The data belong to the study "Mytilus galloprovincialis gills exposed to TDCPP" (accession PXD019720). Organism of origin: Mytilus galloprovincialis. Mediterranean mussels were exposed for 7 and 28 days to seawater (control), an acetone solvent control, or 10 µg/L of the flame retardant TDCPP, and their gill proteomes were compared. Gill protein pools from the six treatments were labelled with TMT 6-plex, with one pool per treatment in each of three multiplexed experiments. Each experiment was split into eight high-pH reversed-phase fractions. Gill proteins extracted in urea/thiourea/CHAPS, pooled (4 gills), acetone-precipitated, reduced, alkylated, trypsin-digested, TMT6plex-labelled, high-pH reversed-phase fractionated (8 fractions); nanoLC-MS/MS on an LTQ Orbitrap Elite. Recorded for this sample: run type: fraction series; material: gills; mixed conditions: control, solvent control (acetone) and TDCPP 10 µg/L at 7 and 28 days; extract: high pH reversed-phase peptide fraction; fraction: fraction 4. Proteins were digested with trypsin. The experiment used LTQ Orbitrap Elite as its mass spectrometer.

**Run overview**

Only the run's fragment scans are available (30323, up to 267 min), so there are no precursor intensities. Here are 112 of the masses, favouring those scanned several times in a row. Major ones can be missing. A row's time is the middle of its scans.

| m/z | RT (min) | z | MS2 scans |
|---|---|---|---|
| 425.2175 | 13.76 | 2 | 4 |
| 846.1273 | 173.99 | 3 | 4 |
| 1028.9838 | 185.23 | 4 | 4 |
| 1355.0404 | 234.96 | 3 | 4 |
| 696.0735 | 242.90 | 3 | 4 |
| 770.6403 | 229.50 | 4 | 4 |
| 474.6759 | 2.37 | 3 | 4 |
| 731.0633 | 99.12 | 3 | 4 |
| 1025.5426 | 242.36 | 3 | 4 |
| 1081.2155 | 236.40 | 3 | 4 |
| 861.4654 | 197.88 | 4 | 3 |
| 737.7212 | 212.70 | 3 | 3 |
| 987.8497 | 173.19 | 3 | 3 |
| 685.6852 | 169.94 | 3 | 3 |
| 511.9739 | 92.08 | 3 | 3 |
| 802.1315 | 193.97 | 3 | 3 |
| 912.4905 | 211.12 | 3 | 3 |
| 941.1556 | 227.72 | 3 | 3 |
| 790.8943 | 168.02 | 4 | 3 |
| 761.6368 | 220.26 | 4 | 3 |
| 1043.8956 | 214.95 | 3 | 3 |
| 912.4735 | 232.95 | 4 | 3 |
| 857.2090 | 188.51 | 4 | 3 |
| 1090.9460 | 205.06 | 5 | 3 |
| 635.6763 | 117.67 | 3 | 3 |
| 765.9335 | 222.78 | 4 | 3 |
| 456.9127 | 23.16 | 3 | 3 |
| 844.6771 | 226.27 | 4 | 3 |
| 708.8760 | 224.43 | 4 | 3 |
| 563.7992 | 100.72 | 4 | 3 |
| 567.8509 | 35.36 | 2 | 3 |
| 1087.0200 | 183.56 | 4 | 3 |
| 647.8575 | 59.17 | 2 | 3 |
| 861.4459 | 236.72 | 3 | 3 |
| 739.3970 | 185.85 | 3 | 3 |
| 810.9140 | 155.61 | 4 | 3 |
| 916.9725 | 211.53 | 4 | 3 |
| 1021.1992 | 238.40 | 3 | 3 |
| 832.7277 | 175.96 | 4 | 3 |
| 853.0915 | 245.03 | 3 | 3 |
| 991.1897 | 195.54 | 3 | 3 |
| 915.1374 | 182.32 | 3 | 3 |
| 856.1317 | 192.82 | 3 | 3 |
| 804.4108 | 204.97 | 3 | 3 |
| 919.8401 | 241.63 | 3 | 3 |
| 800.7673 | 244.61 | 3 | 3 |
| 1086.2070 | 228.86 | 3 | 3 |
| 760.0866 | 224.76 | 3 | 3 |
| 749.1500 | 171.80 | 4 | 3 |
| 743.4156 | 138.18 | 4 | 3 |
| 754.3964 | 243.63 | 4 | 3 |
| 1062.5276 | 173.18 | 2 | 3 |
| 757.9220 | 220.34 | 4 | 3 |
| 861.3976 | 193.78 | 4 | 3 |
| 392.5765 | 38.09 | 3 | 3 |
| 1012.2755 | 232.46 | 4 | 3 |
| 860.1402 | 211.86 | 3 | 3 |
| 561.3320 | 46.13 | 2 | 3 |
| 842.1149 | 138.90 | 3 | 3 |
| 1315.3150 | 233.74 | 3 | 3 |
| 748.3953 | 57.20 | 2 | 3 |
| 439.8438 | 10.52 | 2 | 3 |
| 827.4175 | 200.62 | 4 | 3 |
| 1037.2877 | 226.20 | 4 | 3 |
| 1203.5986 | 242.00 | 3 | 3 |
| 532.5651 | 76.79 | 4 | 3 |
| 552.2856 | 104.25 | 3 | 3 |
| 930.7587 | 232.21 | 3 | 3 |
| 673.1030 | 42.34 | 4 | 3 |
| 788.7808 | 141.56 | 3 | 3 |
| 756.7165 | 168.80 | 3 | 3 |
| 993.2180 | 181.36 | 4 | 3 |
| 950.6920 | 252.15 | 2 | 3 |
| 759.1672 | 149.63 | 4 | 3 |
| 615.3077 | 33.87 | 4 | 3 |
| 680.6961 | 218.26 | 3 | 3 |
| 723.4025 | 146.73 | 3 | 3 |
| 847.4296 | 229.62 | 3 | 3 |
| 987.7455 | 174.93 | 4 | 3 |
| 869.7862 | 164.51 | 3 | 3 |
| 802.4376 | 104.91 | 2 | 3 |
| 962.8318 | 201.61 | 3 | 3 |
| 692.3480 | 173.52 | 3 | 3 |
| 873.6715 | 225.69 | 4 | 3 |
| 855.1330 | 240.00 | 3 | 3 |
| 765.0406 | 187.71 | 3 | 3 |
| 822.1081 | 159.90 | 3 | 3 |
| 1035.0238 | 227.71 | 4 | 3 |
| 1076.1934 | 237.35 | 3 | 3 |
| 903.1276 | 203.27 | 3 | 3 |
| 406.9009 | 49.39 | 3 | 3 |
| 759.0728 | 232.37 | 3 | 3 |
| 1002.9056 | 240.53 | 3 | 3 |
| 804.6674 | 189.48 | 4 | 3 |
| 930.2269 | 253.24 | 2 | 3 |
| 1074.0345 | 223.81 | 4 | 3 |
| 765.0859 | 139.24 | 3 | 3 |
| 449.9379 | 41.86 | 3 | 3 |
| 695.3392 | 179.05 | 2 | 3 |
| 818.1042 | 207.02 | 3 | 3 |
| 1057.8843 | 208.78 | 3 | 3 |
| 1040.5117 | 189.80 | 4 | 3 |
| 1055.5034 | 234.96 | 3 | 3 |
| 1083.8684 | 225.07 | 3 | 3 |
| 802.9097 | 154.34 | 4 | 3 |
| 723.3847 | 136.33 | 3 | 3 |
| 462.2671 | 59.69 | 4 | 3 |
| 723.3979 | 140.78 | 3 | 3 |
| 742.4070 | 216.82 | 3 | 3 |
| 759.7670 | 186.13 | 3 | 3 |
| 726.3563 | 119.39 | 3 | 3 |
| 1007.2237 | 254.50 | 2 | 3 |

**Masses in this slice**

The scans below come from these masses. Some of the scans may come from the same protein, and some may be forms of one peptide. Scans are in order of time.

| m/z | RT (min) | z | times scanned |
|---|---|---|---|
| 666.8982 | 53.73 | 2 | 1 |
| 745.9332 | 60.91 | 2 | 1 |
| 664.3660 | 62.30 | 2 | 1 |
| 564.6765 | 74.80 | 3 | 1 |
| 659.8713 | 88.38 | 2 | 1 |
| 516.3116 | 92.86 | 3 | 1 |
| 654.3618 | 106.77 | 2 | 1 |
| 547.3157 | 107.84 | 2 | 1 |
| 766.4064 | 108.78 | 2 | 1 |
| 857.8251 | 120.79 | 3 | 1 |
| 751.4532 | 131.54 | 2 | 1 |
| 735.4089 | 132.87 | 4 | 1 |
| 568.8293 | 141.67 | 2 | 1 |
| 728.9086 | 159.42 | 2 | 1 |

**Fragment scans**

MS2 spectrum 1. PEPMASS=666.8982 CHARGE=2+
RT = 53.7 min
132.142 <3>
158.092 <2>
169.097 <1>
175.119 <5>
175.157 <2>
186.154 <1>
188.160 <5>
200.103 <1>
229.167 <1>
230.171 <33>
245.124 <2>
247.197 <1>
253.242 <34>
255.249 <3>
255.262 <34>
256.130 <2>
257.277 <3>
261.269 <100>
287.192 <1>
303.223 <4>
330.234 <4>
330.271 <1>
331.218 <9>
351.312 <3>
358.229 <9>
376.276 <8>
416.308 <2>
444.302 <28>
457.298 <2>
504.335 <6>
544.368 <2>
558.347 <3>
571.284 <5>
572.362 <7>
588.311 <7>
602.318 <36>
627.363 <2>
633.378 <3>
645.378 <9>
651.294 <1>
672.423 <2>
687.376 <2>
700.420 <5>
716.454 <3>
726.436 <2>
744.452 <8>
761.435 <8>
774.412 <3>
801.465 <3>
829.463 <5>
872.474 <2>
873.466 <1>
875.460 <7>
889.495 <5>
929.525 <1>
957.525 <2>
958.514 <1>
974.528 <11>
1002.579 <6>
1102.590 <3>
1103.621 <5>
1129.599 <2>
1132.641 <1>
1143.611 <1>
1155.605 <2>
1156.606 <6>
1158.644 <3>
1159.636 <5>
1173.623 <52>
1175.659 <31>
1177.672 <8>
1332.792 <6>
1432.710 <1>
Peptide: [TMT6plex]-TLQQEQK[TMT6plex]
Confidence in the match: almost certain
Peaks accounted for: [(230.171, "cleaved tag"), (303.223, "a1"), (331.218, "b1"), (376.276, "y1"), (416.308, "a2"), (444.302, "b2"), (504.335, "y2"), (544.368, "a3"), (572.362, "b3"), (633.378, "y3"), (672.423, "a4"), (700.420, "b4"), (761.435, "y4"), (801.465, "a5"), (829.463, "b5"), (872.474, "y5-NH3"), (889.495, "y5"), (929.525, "a6"), (957.525, "b6"), (1002.579, "y6"), (1332.792, "p")]

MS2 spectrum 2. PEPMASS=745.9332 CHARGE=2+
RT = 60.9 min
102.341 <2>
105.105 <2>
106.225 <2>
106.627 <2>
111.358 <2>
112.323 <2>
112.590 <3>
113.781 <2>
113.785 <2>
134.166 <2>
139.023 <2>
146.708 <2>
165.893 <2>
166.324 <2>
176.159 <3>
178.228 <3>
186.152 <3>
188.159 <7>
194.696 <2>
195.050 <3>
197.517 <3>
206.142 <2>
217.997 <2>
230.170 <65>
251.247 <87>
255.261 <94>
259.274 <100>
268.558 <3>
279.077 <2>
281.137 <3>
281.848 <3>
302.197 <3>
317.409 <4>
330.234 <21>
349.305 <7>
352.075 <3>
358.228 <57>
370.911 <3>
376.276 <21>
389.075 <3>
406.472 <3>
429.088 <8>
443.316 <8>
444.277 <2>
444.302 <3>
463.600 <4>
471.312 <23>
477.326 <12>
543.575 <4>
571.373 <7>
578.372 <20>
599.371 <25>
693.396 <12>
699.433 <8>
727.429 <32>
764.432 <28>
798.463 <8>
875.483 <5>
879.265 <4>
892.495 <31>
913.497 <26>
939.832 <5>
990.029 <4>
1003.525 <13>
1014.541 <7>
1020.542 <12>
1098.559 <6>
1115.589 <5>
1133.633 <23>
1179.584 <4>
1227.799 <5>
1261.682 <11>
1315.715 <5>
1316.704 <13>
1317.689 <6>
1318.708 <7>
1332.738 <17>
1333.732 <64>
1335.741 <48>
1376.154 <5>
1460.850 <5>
Peptide: [TMT6plex]-QLQQADTTK[TMT6plex]
Confidence in the match: almost certain
Peaks accounted for: [(230.170, "cleaved tag"), (330.234, "a1"), (358.228, "b1"), (376.276, "y1"), (443.316, "a2"), (471.312, "b2"), (477.326, "y2"), (571.373, "a3"), (578.372, "y3"), (599.371, "b3"), (693.396, "y4"), (699.433, "a4"), (727.429, "b4"), (764.432, "y5"), (798.463, "b5"), (892.495, "y6"), (913.497, "b6"), (1003.525, "y7-NH3"), (1014.541, "b7"), (1020.542, "y7"), (1098.559, "b8-NH3"), (1115.589, "b8"), (1133.633, "y8")]

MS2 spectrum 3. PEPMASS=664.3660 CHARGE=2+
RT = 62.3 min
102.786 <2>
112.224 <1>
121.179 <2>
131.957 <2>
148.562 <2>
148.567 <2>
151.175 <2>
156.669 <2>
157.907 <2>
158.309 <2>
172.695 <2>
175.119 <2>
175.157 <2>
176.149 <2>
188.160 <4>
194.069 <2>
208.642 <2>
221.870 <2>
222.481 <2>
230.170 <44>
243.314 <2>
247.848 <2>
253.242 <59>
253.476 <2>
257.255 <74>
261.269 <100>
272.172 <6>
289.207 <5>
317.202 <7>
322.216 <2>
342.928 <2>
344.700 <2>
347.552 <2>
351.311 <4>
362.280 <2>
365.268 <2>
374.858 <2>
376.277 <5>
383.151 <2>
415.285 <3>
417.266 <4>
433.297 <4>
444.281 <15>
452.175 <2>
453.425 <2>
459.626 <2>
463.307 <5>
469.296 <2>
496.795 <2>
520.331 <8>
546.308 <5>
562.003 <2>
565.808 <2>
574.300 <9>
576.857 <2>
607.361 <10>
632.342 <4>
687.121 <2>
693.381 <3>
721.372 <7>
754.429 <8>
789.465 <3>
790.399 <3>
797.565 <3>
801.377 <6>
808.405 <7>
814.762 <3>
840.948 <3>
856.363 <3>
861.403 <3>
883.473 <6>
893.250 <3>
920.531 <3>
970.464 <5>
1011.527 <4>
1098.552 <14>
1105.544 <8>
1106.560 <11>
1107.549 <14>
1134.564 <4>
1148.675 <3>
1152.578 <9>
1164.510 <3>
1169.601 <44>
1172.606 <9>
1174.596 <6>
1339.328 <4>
Peptide: [TMT6plex]-SQEFSSGK[TMT6plex]
Confidence in the match: highly likely
Peaks accounted for: [(230.170, "cleaved tag"), (289.207, "a1"), (317.202, "b1"), (376.277, "y1"), (415.285, "y2-H2O"), (417.266, "a2"), (433.297, "y2"), (520.331, "y3"), (546.308, "a3"), (574.300, "b3"), (607.361, "y4"), (693.381, "a4"), (721.372, "b4"), (754.429, "y5"), (790.399, "b5-H2O"), (808.405, "b5"), (883.473, "y6"), (1011.527, "y7")]

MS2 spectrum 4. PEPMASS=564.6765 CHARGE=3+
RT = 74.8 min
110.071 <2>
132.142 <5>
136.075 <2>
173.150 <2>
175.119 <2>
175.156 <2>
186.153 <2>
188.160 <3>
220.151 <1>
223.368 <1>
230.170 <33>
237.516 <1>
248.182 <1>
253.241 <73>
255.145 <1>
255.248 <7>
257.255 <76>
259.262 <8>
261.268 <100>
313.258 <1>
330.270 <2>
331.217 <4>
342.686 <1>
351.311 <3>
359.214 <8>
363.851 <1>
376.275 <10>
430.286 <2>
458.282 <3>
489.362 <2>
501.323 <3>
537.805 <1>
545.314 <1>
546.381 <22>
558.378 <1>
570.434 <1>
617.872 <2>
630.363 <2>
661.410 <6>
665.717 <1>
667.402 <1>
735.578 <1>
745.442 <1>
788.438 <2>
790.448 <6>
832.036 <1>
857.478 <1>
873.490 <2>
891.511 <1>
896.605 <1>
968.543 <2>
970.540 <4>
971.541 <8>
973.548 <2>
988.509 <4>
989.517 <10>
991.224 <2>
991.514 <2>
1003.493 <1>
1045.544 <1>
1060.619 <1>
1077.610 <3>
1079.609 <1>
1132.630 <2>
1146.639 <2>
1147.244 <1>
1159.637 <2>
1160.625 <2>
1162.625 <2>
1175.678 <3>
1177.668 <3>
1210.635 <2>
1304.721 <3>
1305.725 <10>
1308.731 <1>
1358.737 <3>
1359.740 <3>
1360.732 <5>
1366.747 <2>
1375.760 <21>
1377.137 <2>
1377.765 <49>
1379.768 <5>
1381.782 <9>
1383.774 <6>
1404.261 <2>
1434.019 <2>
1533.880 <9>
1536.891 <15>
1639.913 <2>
Peptide: [TMT6plex]-EVSK[TMT6plex]EDGLK[TMT6plex]
Confidence in the match: highly likely
Peaks accounted for: [(230.170, "cleaved tag"), (331.217, "a1"), (359.214, "b1"), (376.275, "y1"), (430.286, "a2"), (458.282, "b2"), (489.362, "y2"), (545.314, "b3"), (546.381, "y3"), (617.872, "y7(2+)"), (661.410, "y4"), (667.402, "y8(2+)"), (790.448, "y5"), (1146.639, "b6")]

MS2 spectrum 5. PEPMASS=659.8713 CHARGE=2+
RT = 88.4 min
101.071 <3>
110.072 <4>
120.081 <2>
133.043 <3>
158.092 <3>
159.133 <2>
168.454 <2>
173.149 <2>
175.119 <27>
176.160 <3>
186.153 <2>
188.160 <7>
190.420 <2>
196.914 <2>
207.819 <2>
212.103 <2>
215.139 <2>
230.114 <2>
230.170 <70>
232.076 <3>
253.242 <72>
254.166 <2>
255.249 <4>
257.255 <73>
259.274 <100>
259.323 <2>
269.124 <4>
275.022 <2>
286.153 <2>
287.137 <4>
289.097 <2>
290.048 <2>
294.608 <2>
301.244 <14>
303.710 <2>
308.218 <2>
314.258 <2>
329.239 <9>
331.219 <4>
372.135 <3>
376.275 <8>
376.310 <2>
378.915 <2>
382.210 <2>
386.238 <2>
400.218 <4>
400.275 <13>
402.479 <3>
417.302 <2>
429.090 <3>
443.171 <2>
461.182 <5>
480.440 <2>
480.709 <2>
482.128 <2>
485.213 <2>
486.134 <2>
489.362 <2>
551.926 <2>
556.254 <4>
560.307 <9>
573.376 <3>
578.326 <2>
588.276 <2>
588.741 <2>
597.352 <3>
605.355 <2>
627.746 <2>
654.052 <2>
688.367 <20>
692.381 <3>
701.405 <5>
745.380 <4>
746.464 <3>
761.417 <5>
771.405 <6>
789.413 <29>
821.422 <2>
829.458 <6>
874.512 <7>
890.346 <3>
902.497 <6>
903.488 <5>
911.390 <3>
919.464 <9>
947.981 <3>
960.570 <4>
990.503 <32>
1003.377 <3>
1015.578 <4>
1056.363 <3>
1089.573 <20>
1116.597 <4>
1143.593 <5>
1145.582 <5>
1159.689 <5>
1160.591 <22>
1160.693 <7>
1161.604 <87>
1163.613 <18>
Peptide: [TMT6plex]-VAC[Carbamidomethyl]QTILER
Confidence in the match: almost certain
Peaks accounted for: [(101.071, "imm Q"), (133.043, "imm C(cam)"), (158.092, "y1-NH3"), (175.119, "y1"), (230.170, "cleaved tag"), (286.153, "y2-H2O"), (287.137, "y2-NH3"), (301.244, "a1"), (329.239, "b1"), (400.218, "y3-NH3"), (400.275, "b2"), (461.182, "internal AC[Carbamidomethyl]QT"), (560.307, "b3"), (688.367, "b4"), (761.417, "a5"), (771.405, "b5-H2O"), (789.413, "b5"), (902.497, "b6"), (919.464, "y7"), (990.503, "y8"), (1015.578, "b7")]

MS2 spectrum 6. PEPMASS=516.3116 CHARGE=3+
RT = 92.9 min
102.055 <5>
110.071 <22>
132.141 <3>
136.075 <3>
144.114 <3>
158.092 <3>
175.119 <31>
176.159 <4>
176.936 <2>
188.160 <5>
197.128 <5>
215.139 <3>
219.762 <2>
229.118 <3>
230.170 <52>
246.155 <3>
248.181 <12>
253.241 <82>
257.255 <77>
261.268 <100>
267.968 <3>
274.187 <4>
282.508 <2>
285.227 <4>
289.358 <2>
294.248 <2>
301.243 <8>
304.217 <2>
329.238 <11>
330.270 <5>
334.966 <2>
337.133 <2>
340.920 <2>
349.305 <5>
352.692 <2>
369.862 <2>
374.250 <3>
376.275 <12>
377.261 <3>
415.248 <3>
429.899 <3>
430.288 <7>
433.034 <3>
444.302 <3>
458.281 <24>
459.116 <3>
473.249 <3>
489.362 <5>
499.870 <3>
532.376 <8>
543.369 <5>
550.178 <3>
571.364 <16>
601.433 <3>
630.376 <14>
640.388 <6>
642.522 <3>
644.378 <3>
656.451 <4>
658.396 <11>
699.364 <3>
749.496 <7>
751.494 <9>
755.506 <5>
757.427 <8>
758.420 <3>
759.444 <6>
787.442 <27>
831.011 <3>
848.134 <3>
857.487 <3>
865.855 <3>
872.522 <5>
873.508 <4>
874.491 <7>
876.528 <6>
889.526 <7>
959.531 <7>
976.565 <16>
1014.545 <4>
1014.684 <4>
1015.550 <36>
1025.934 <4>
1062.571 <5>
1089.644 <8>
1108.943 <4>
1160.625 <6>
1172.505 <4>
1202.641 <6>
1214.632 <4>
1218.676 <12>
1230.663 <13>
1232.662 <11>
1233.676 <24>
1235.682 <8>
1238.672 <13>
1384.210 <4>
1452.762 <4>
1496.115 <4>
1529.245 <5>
Peptide: [TMT6plex]-VEISEIDK[TMT6plex]R
Confidence in the match: almost certain
Peaks accounted for: [(102.055, "imm E"), (158.092, "y1-NH3"), (175.119, "y1"), (230.170, "cleaved tag"), (301.243, "a1"), (329.238, "b1"), (430.288, "a2"), (458.281, "b2"), (532.376, "y2"), (543.369, "a3"), (571.364, "b3"), (630.376, "y3-NH3"), (640.388, "b4-H2O"), (658.396, "b4"), (759.444, "a5"), (787.442, "b5"), (889.526, "y5"), (959.531, "y6-NH3"), (976.565, "y6"), (1015.550, "b7"), (1089.644, "y7")]

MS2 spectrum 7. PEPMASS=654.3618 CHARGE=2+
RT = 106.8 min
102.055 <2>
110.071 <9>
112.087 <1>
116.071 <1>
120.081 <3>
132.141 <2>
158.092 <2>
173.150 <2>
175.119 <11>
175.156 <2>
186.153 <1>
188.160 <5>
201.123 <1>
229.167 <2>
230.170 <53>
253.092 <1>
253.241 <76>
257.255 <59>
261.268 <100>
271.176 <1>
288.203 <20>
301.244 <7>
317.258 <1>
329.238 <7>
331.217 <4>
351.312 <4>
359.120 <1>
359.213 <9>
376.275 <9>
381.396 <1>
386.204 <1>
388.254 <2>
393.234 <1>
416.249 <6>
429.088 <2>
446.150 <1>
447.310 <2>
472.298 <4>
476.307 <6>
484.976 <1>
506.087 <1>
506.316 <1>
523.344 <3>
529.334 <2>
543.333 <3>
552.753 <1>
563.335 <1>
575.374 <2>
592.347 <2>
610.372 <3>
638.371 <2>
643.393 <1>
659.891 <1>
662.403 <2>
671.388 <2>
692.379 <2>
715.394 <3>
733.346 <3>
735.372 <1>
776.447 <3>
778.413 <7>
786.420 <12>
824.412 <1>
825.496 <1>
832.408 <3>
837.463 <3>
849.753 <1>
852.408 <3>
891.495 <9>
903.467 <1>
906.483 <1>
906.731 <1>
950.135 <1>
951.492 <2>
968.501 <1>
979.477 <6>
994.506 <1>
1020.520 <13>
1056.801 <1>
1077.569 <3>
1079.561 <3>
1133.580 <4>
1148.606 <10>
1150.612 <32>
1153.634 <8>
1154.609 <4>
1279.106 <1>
Peptide: [TMT6plex]-VFVSGGEDLR
Confidence in the match: almost certain
Peaks accounted for: [(102.055, "imm E"), (112.087, "imm R-NH3"), (120.081, "imm F"), (158.092, "y1-NH3"), (175.119, "y1"), (230.170, "cleaved tag"), (271.176, "y2-NH3"), (288.203, "y2"), (301.244, "a1"), (329.238, "b1"), (386.204, "y3-NH3"), (476.307, "b2"), (575.374, "b3"), (662.403, "b4"), (733.346, "y7"), (776.447, "b6"), (832.408, "y8"), (979.477, "y9"), (1020.520, "b8")]
Likely also present: [TMT6plex]-WLGESEK[TMT6plex] (2+), giving y1 376.275, b2 529.334, y3 592.347, b4 715.394, y5 778.413, y6 891.495

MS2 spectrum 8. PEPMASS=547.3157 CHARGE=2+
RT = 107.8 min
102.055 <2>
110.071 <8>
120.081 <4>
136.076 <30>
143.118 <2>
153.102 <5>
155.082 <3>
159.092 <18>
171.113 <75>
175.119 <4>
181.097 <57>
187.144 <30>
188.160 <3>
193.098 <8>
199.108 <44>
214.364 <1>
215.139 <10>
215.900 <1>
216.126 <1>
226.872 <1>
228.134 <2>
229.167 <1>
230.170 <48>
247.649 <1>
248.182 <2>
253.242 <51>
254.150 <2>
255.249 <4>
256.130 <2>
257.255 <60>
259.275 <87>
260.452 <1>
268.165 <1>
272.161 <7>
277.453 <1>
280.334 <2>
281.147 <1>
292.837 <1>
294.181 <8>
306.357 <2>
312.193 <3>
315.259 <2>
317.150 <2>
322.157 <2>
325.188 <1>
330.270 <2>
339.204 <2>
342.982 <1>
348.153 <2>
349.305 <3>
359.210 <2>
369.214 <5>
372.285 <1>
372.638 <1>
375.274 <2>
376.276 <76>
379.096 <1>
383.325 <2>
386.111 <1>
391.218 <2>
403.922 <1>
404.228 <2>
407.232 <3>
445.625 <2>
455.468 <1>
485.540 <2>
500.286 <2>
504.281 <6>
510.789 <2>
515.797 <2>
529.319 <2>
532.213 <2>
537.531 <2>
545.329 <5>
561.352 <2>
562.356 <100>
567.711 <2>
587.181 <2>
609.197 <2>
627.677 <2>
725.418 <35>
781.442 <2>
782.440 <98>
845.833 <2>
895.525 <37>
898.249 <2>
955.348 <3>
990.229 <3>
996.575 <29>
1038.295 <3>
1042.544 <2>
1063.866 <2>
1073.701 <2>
Peptide: PTLGYWK[TMT6plex]
Confidence in the match: almost certain
Peaks accounted for: [(136.076, "imm Y"), (159.092, "imm W"), (171.113, "a2"), (181.097, "b2-H2O"), (187.144, "internal TL-CO"), (199.108, "b2"), (215.139, "internal TL"), (230.170, "cleaved tag"), (254.150, "internal TLG-H2O"), (272.161, "internal TLG"), (294.181, "b3-H2O"), (312.193, "b3"), (369.214, "b4"), (376.276, "y1"), (545.329, "y2-NH3"), (562.356, "y2"), (725.418, "y3"), (782.440, "y4"), (895.525, "y5"), (996.575, "y6")]

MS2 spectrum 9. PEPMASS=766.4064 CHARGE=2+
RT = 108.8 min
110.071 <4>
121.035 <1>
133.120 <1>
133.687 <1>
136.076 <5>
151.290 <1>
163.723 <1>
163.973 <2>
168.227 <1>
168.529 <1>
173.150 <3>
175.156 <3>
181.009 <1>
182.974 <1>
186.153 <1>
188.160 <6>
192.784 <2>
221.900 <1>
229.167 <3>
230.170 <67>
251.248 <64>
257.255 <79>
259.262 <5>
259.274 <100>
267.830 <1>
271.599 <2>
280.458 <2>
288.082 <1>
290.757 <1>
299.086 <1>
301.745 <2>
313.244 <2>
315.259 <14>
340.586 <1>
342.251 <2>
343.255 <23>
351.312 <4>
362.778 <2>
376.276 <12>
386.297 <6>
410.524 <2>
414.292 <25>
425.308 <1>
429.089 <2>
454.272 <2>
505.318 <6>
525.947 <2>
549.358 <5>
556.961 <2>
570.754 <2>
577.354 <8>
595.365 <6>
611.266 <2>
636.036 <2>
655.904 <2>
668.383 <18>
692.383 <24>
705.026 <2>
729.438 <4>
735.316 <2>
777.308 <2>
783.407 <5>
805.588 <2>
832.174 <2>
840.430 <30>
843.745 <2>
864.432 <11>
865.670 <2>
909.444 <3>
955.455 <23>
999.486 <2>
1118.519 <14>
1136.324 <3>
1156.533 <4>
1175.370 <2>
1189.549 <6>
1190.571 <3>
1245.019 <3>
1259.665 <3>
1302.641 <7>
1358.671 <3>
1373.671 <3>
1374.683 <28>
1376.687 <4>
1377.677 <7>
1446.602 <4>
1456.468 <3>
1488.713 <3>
Peptide: [TMT6plex]-LAYN[Deamidated]GDYEK[TMT6plex]
Confidence in the match: almost certain
Peaks accounted for: [(136.076, "imm Y"), (230.170, "cleaved tag"), (288.082, "internal N[Deamidated]GD"), (315.259, "a1"), (343.255, "b1"), (376.276, "y1"), (386.297, "a2"), (414.292, "b2"), (505.318, "y2"), (549.358, "a3"), (577.354, "b3"), (668.383, "y3"), (692.383, "b4"), (783.407, "y4"), (840.430, "y5"), (864.432, "b6"), (955.455, "y6"), (1118.519, "y7"), (1156.533, "b8"), (1189.549, "y8")]

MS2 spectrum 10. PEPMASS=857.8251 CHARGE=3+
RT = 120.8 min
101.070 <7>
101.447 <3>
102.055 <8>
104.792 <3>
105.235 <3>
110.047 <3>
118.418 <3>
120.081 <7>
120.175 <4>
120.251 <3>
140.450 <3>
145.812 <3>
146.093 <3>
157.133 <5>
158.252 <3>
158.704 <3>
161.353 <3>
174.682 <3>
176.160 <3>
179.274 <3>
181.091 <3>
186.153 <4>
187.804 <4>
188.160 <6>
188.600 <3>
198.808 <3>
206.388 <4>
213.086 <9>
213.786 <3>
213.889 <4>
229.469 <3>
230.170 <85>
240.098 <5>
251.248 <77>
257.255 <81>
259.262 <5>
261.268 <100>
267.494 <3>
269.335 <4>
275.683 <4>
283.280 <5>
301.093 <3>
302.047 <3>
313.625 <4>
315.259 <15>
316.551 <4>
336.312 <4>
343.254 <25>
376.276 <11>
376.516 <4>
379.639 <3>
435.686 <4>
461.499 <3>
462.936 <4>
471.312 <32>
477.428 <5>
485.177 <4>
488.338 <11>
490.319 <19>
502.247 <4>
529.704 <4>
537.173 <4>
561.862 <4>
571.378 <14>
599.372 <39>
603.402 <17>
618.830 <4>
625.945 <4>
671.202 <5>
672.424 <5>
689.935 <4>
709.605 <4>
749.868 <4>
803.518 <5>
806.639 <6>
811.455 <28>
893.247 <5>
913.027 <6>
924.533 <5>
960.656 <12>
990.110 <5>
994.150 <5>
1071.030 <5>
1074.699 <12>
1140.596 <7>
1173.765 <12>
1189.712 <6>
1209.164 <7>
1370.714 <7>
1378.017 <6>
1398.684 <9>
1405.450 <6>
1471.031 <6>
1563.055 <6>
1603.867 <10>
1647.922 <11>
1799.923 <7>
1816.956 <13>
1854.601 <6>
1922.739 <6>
Peptide: [TMT6plex]-LQQPDISEEEVNK[TMT6plex]INK[TMT6plex]
Confidence in the match: almost certain
Peaks accounted for: [(101.070, "imm Q"), (102.055, "imm E"), (230.170, "cleaved tag"), (315.259, "a1"), (343.254, "b1"), (376.276, "y1"), (471.312, "b2"), (490.319, "y2"), (571.378, "a3"), (599.372, "b3"), (603.402, "y3"), (811.455, "b5"), (924.533, "b6"), (960.656, "y4"), (1074.699, "y5"), (1140.596, "b8"), (1173.765, "y6"), (1398.684, "b10"), (1647.922, "y10")]

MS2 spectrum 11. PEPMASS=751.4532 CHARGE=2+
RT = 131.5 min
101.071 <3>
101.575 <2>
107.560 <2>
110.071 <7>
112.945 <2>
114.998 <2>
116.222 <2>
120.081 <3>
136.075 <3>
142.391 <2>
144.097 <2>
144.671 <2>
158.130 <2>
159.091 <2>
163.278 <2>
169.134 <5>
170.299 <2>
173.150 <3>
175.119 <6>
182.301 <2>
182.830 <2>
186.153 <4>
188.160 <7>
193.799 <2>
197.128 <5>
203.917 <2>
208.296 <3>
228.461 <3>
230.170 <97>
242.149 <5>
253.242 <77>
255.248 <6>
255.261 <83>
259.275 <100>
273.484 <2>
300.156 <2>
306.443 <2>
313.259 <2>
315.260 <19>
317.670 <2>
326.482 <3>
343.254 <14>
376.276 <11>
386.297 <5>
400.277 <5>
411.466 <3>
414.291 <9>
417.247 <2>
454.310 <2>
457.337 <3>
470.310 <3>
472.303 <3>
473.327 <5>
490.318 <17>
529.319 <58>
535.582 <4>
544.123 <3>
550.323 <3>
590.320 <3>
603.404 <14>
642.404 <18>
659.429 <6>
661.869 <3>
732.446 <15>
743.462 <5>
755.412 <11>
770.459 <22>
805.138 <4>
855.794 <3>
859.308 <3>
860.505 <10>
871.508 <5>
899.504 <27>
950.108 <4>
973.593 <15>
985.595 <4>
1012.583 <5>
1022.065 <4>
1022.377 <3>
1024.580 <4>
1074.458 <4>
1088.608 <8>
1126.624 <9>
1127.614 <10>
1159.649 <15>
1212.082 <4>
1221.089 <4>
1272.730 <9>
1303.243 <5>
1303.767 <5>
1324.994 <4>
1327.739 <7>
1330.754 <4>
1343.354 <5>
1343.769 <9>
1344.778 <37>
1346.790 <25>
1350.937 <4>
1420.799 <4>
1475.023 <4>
Peptide: [TMT6plex]-IADLQELNK[TMT6plex]
Confidence in the match: almost certain
Peaks accounted for: [(101.071, "imm Q"), (230.170, "cleaved tag"), (300.156, "internal ADL"), (315.260, "a1"), (343.254, "b1"), (376.276, "y1"), (386.297, "a2"), (414.291, "b2"), (490.318, "y2"), (529.319, "b3"), (603.404, "y3"), (642.404, "b4"), (732.446, "y4"), (770.459, "b5"), (860.505, "y5"), (871.508, "a6"), (899.504, "b6"), (973.593, "y6"), (1012.583, "b7"), (1088.608, "y7"), (1126.624, "b8"), (1159.649, "y8")]

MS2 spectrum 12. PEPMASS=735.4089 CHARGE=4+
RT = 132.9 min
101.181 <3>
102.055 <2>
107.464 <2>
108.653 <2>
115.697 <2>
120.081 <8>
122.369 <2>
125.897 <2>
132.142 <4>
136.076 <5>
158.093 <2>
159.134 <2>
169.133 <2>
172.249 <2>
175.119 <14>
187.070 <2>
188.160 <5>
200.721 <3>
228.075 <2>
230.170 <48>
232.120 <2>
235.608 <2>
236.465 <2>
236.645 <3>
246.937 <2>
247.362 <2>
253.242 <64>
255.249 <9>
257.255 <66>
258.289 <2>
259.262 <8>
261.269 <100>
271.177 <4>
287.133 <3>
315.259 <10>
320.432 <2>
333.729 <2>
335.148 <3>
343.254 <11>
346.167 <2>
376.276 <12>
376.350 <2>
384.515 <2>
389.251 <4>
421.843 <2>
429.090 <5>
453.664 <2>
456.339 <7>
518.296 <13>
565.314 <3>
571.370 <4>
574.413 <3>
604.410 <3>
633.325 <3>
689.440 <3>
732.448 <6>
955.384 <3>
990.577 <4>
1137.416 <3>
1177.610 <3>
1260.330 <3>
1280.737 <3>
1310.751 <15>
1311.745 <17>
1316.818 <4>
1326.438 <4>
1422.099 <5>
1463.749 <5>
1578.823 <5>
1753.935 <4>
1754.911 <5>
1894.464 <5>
Peptide: [TMT6plex]-ILFEEK[TMT6plex]EQEC[Carbamidomethyl]LAK[TMT6plex]DETIR
Confidence in the match: almost certain
Peaks accounted for: [(102.055, "imm E"), (120.081, "imm F"), (158.093, "y1-NH3"), (175.119, "y1"), (230.170, "cleaved tag"), (271.177, "y2-NH3"), (315.259, "a1"), (343.254, "b1"), (389.251, "y3"), (456.339, "b2"), (518.296, "y4"), (633.325, "y5"), (732.448, "b4"), (990.577, "y6")]

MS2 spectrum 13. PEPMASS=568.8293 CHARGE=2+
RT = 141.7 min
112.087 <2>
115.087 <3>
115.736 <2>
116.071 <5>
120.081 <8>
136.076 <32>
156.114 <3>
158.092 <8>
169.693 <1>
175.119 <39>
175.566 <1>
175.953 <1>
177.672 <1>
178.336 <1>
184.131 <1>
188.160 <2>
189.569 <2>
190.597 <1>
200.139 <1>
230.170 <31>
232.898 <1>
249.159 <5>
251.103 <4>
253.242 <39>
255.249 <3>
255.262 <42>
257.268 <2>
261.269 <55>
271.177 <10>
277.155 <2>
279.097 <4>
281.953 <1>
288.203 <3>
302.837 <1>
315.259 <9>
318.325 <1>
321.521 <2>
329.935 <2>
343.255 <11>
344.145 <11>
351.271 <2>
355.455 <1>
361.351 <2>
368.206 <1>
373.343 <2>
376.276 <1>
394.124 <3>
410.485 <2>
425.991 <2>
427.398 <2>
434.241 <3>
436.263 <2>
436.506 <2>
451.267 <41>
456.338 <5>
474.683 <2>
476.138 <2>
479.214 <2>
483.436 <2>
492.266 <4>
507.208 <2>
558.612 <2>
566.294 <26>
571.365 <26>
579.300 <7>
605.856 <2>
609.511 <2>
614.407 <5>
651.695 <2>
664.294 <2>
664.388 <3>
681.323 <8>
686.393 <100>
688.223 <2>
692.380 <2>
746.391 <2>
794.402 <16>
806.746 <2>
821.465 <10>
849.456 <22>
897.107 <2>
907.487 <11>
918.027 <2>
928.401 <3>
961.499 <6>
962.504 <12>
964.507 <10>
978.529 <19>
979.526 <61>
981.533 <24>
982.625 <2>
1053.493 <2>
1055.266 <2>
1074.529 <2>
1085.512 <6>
Peptide: [TMT6plex]-LLDDYLR
Confidence in the match: almost certain
Peaks accounted for: [(112.087, "imm R-NH3"), (136.076, "imm Y"), (158.092, "y1-NH3"), (175.119, "y1"), (230.170, "cleaved tag"), (249.159, "internal YL-CO"), (251.103, "internal DY-CO"), (271.177, "y2-NH3"), (277.155, "internal YL"), (279.097, "internal DY"), (288.203, "y2"), (315.259, "a1"), (343.255, "b1"), (344.145, "internal LDD"), (394.124, "internal DDY"), (434.241, "y3-NH3"), (451.267, "y3"), (456.338, "b2"), (507.208, "internal LDDY"), (566.294, "y4"), (571.365, "b3"), (664.294, "y5-NH3"), (681.323, "y5"), (686.393, "b4"), (794.402, "y6"), (821.465, "a5"), (849.456, "b5")]

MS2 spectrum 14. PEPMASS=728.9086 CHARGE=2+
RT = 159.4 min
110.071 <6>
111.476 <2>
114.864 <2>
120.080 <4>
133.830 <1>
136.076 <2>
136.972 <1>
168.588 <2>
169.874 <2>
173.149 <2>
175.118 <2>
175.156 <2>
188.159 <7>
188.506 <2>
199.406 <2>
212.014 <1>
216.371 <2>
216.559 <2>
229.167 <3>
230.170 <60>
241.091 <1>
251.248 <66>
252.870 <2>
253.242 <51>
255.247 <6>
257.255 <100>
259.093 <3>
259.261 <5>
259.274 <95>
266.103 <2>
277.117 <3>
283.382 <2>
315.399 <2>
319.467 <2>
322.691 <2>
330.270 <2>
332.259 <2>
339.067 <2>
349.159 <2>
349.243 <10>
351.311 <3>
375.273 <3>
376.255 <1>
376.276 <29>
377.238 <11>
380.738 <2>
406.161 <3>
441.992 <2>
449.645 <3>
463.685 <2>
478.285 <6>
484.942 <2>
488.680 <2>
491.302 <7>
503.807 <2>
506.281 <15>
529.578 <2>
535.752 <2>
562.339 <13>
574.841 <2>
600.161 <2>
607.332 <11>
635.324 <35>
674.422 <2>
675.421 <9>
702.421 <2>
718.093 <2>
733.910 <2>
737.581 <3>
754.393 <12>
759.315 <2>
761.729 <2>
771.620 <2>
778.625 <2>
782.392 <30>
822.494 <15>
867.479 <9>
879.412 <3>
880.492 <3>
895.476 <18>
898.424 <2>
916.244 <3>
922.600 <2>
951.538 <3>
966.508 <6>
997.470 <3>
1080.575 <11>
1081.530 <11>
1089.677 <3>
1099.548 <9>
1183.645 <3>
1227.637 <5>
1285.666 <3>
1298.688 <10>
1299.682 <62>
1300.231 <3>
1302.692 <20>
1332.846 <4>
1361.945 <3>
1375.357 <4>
Peptide: [TMT6plex]-FEEFLADK[TMT6plex]
Confidence in the match: almost certain
Peaks accounted for: [(120.080, "imm F"), (230.170, "cleaved tag"), (349.243, "a1"), (376.276, "y1"), (377.238, "b1"), (406.161, "internal EEF"), (478.285, "a2"), (491.302, "y2"), (506.281, "b2"), (562.339, "y3"), (607.332, "a3"), (635.324, "b3"), (675.421, "y4"), (754.393, "a4"), (782.392, "b4"), (822.494, "y5"), (867.479, "a5"), (895.476, "b5"), (951.538, "y6"), (966.508, "b6"), (1080.575, "y7"), (1081.530, "b7")]

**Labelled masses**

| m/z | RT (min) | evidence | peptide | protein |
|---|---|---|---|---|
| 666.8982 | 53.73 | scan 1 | [TMT6plex]-TLQQEQK[TMT6plex] | Nesprin-1 (A0A8B6GHV0) |
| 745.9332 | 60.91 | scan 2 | [TMT6plex]-QLQQADTTK[TMT6plex] | Nesprin-1 (A0A8B6GHV0) |
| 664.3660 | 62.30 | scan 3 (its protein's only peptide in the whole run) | [TMT6plex]-SQEFSSGK[TMT6plex] | Poly [ADP-ribose] polymerase (A0A8B6C135) (rests on one peptide) |
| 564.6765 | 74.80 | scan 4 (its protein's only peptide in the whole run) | [TMT6plex]-EVSK[TMT6plex]EDGLK[TMT6plex] | small monomeric GTPase (A0A8B6C036) (rests on one peptide) |
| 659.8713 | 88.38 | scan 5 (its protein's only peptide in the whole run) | [TMT6plex]-VAC[Carbamidomethyl]QTILER | Putative selenate reductase molybdopterin-binding subunit (A0A8B6D0K8) (rests on one peptide) |
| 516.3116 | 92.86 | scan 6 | [TMT6plex]-VEISEIDK[TMT6plex]R | Nesprin-1 (A0A8B6GHV0) |
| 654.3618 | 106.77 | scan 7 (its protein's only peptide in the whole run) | [TMT6plex]-VFVSGGEDLR | Serine-threonine kinase receptor-associated protein (A0A8B6CJ13) (rests on one peptide) |
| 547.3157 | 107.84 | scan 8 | PTLGYWK[TMT6plex] | glutathione transferase (A0A8B6CC47) |
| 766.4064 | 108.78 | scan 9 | [TMT6plex]-LAYN[Deamidated]GDYEK[TMT6plex] | glutathione transferase (A0A8B6CC47) |
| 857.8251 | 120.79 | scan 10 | [TMT6plex]-LQQPDISEEEVNK[TMT6plex]INK[TMT6plex] | Nesprin-1 (A0A8B6GHV0) |
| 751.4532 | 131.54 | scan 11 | [TMT6plex]-IADLQELNK[TMT6plex] | Nesprin-1 (A0A8B6GHV0) |
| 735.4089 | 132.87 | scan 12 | [TMT6plex]-ILFEEK[TMT6plex]EQEC[Carbamidomethyl]LAK[TMT6plex]DETIR | Calponin-homology (CH) domain-containing protein (A0A8B6CJY6) |
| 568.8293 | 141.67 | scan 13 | [TMT6plex]-LLDDYLR | Nesprin-1 (A0A8B6GHV0) |
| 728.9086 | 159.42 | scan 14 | [TMT6plex]-FEEFLADK[TMT6plex] | glutathione transferase (A0A8B6CC47) |

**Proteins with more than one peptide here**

- Scans 1, 2, 6, 10, 11 and 13: 6 peptides of Nesprin-1 (MGAL_10B092269, A0A8B6GHV0). These scans cover residues 984-990, 1051-1057, 1433-1441, 1907-1922, 2059-2067 and 2273-2281 of its 2602 residues.
- Scans 8, 9 and 14: 3 peptides of glutathione transferase (MGAL_10B052408, A0A8B6CC47). These scans cover residues 2-8, 113-121 and 137-144 of its 215 residues.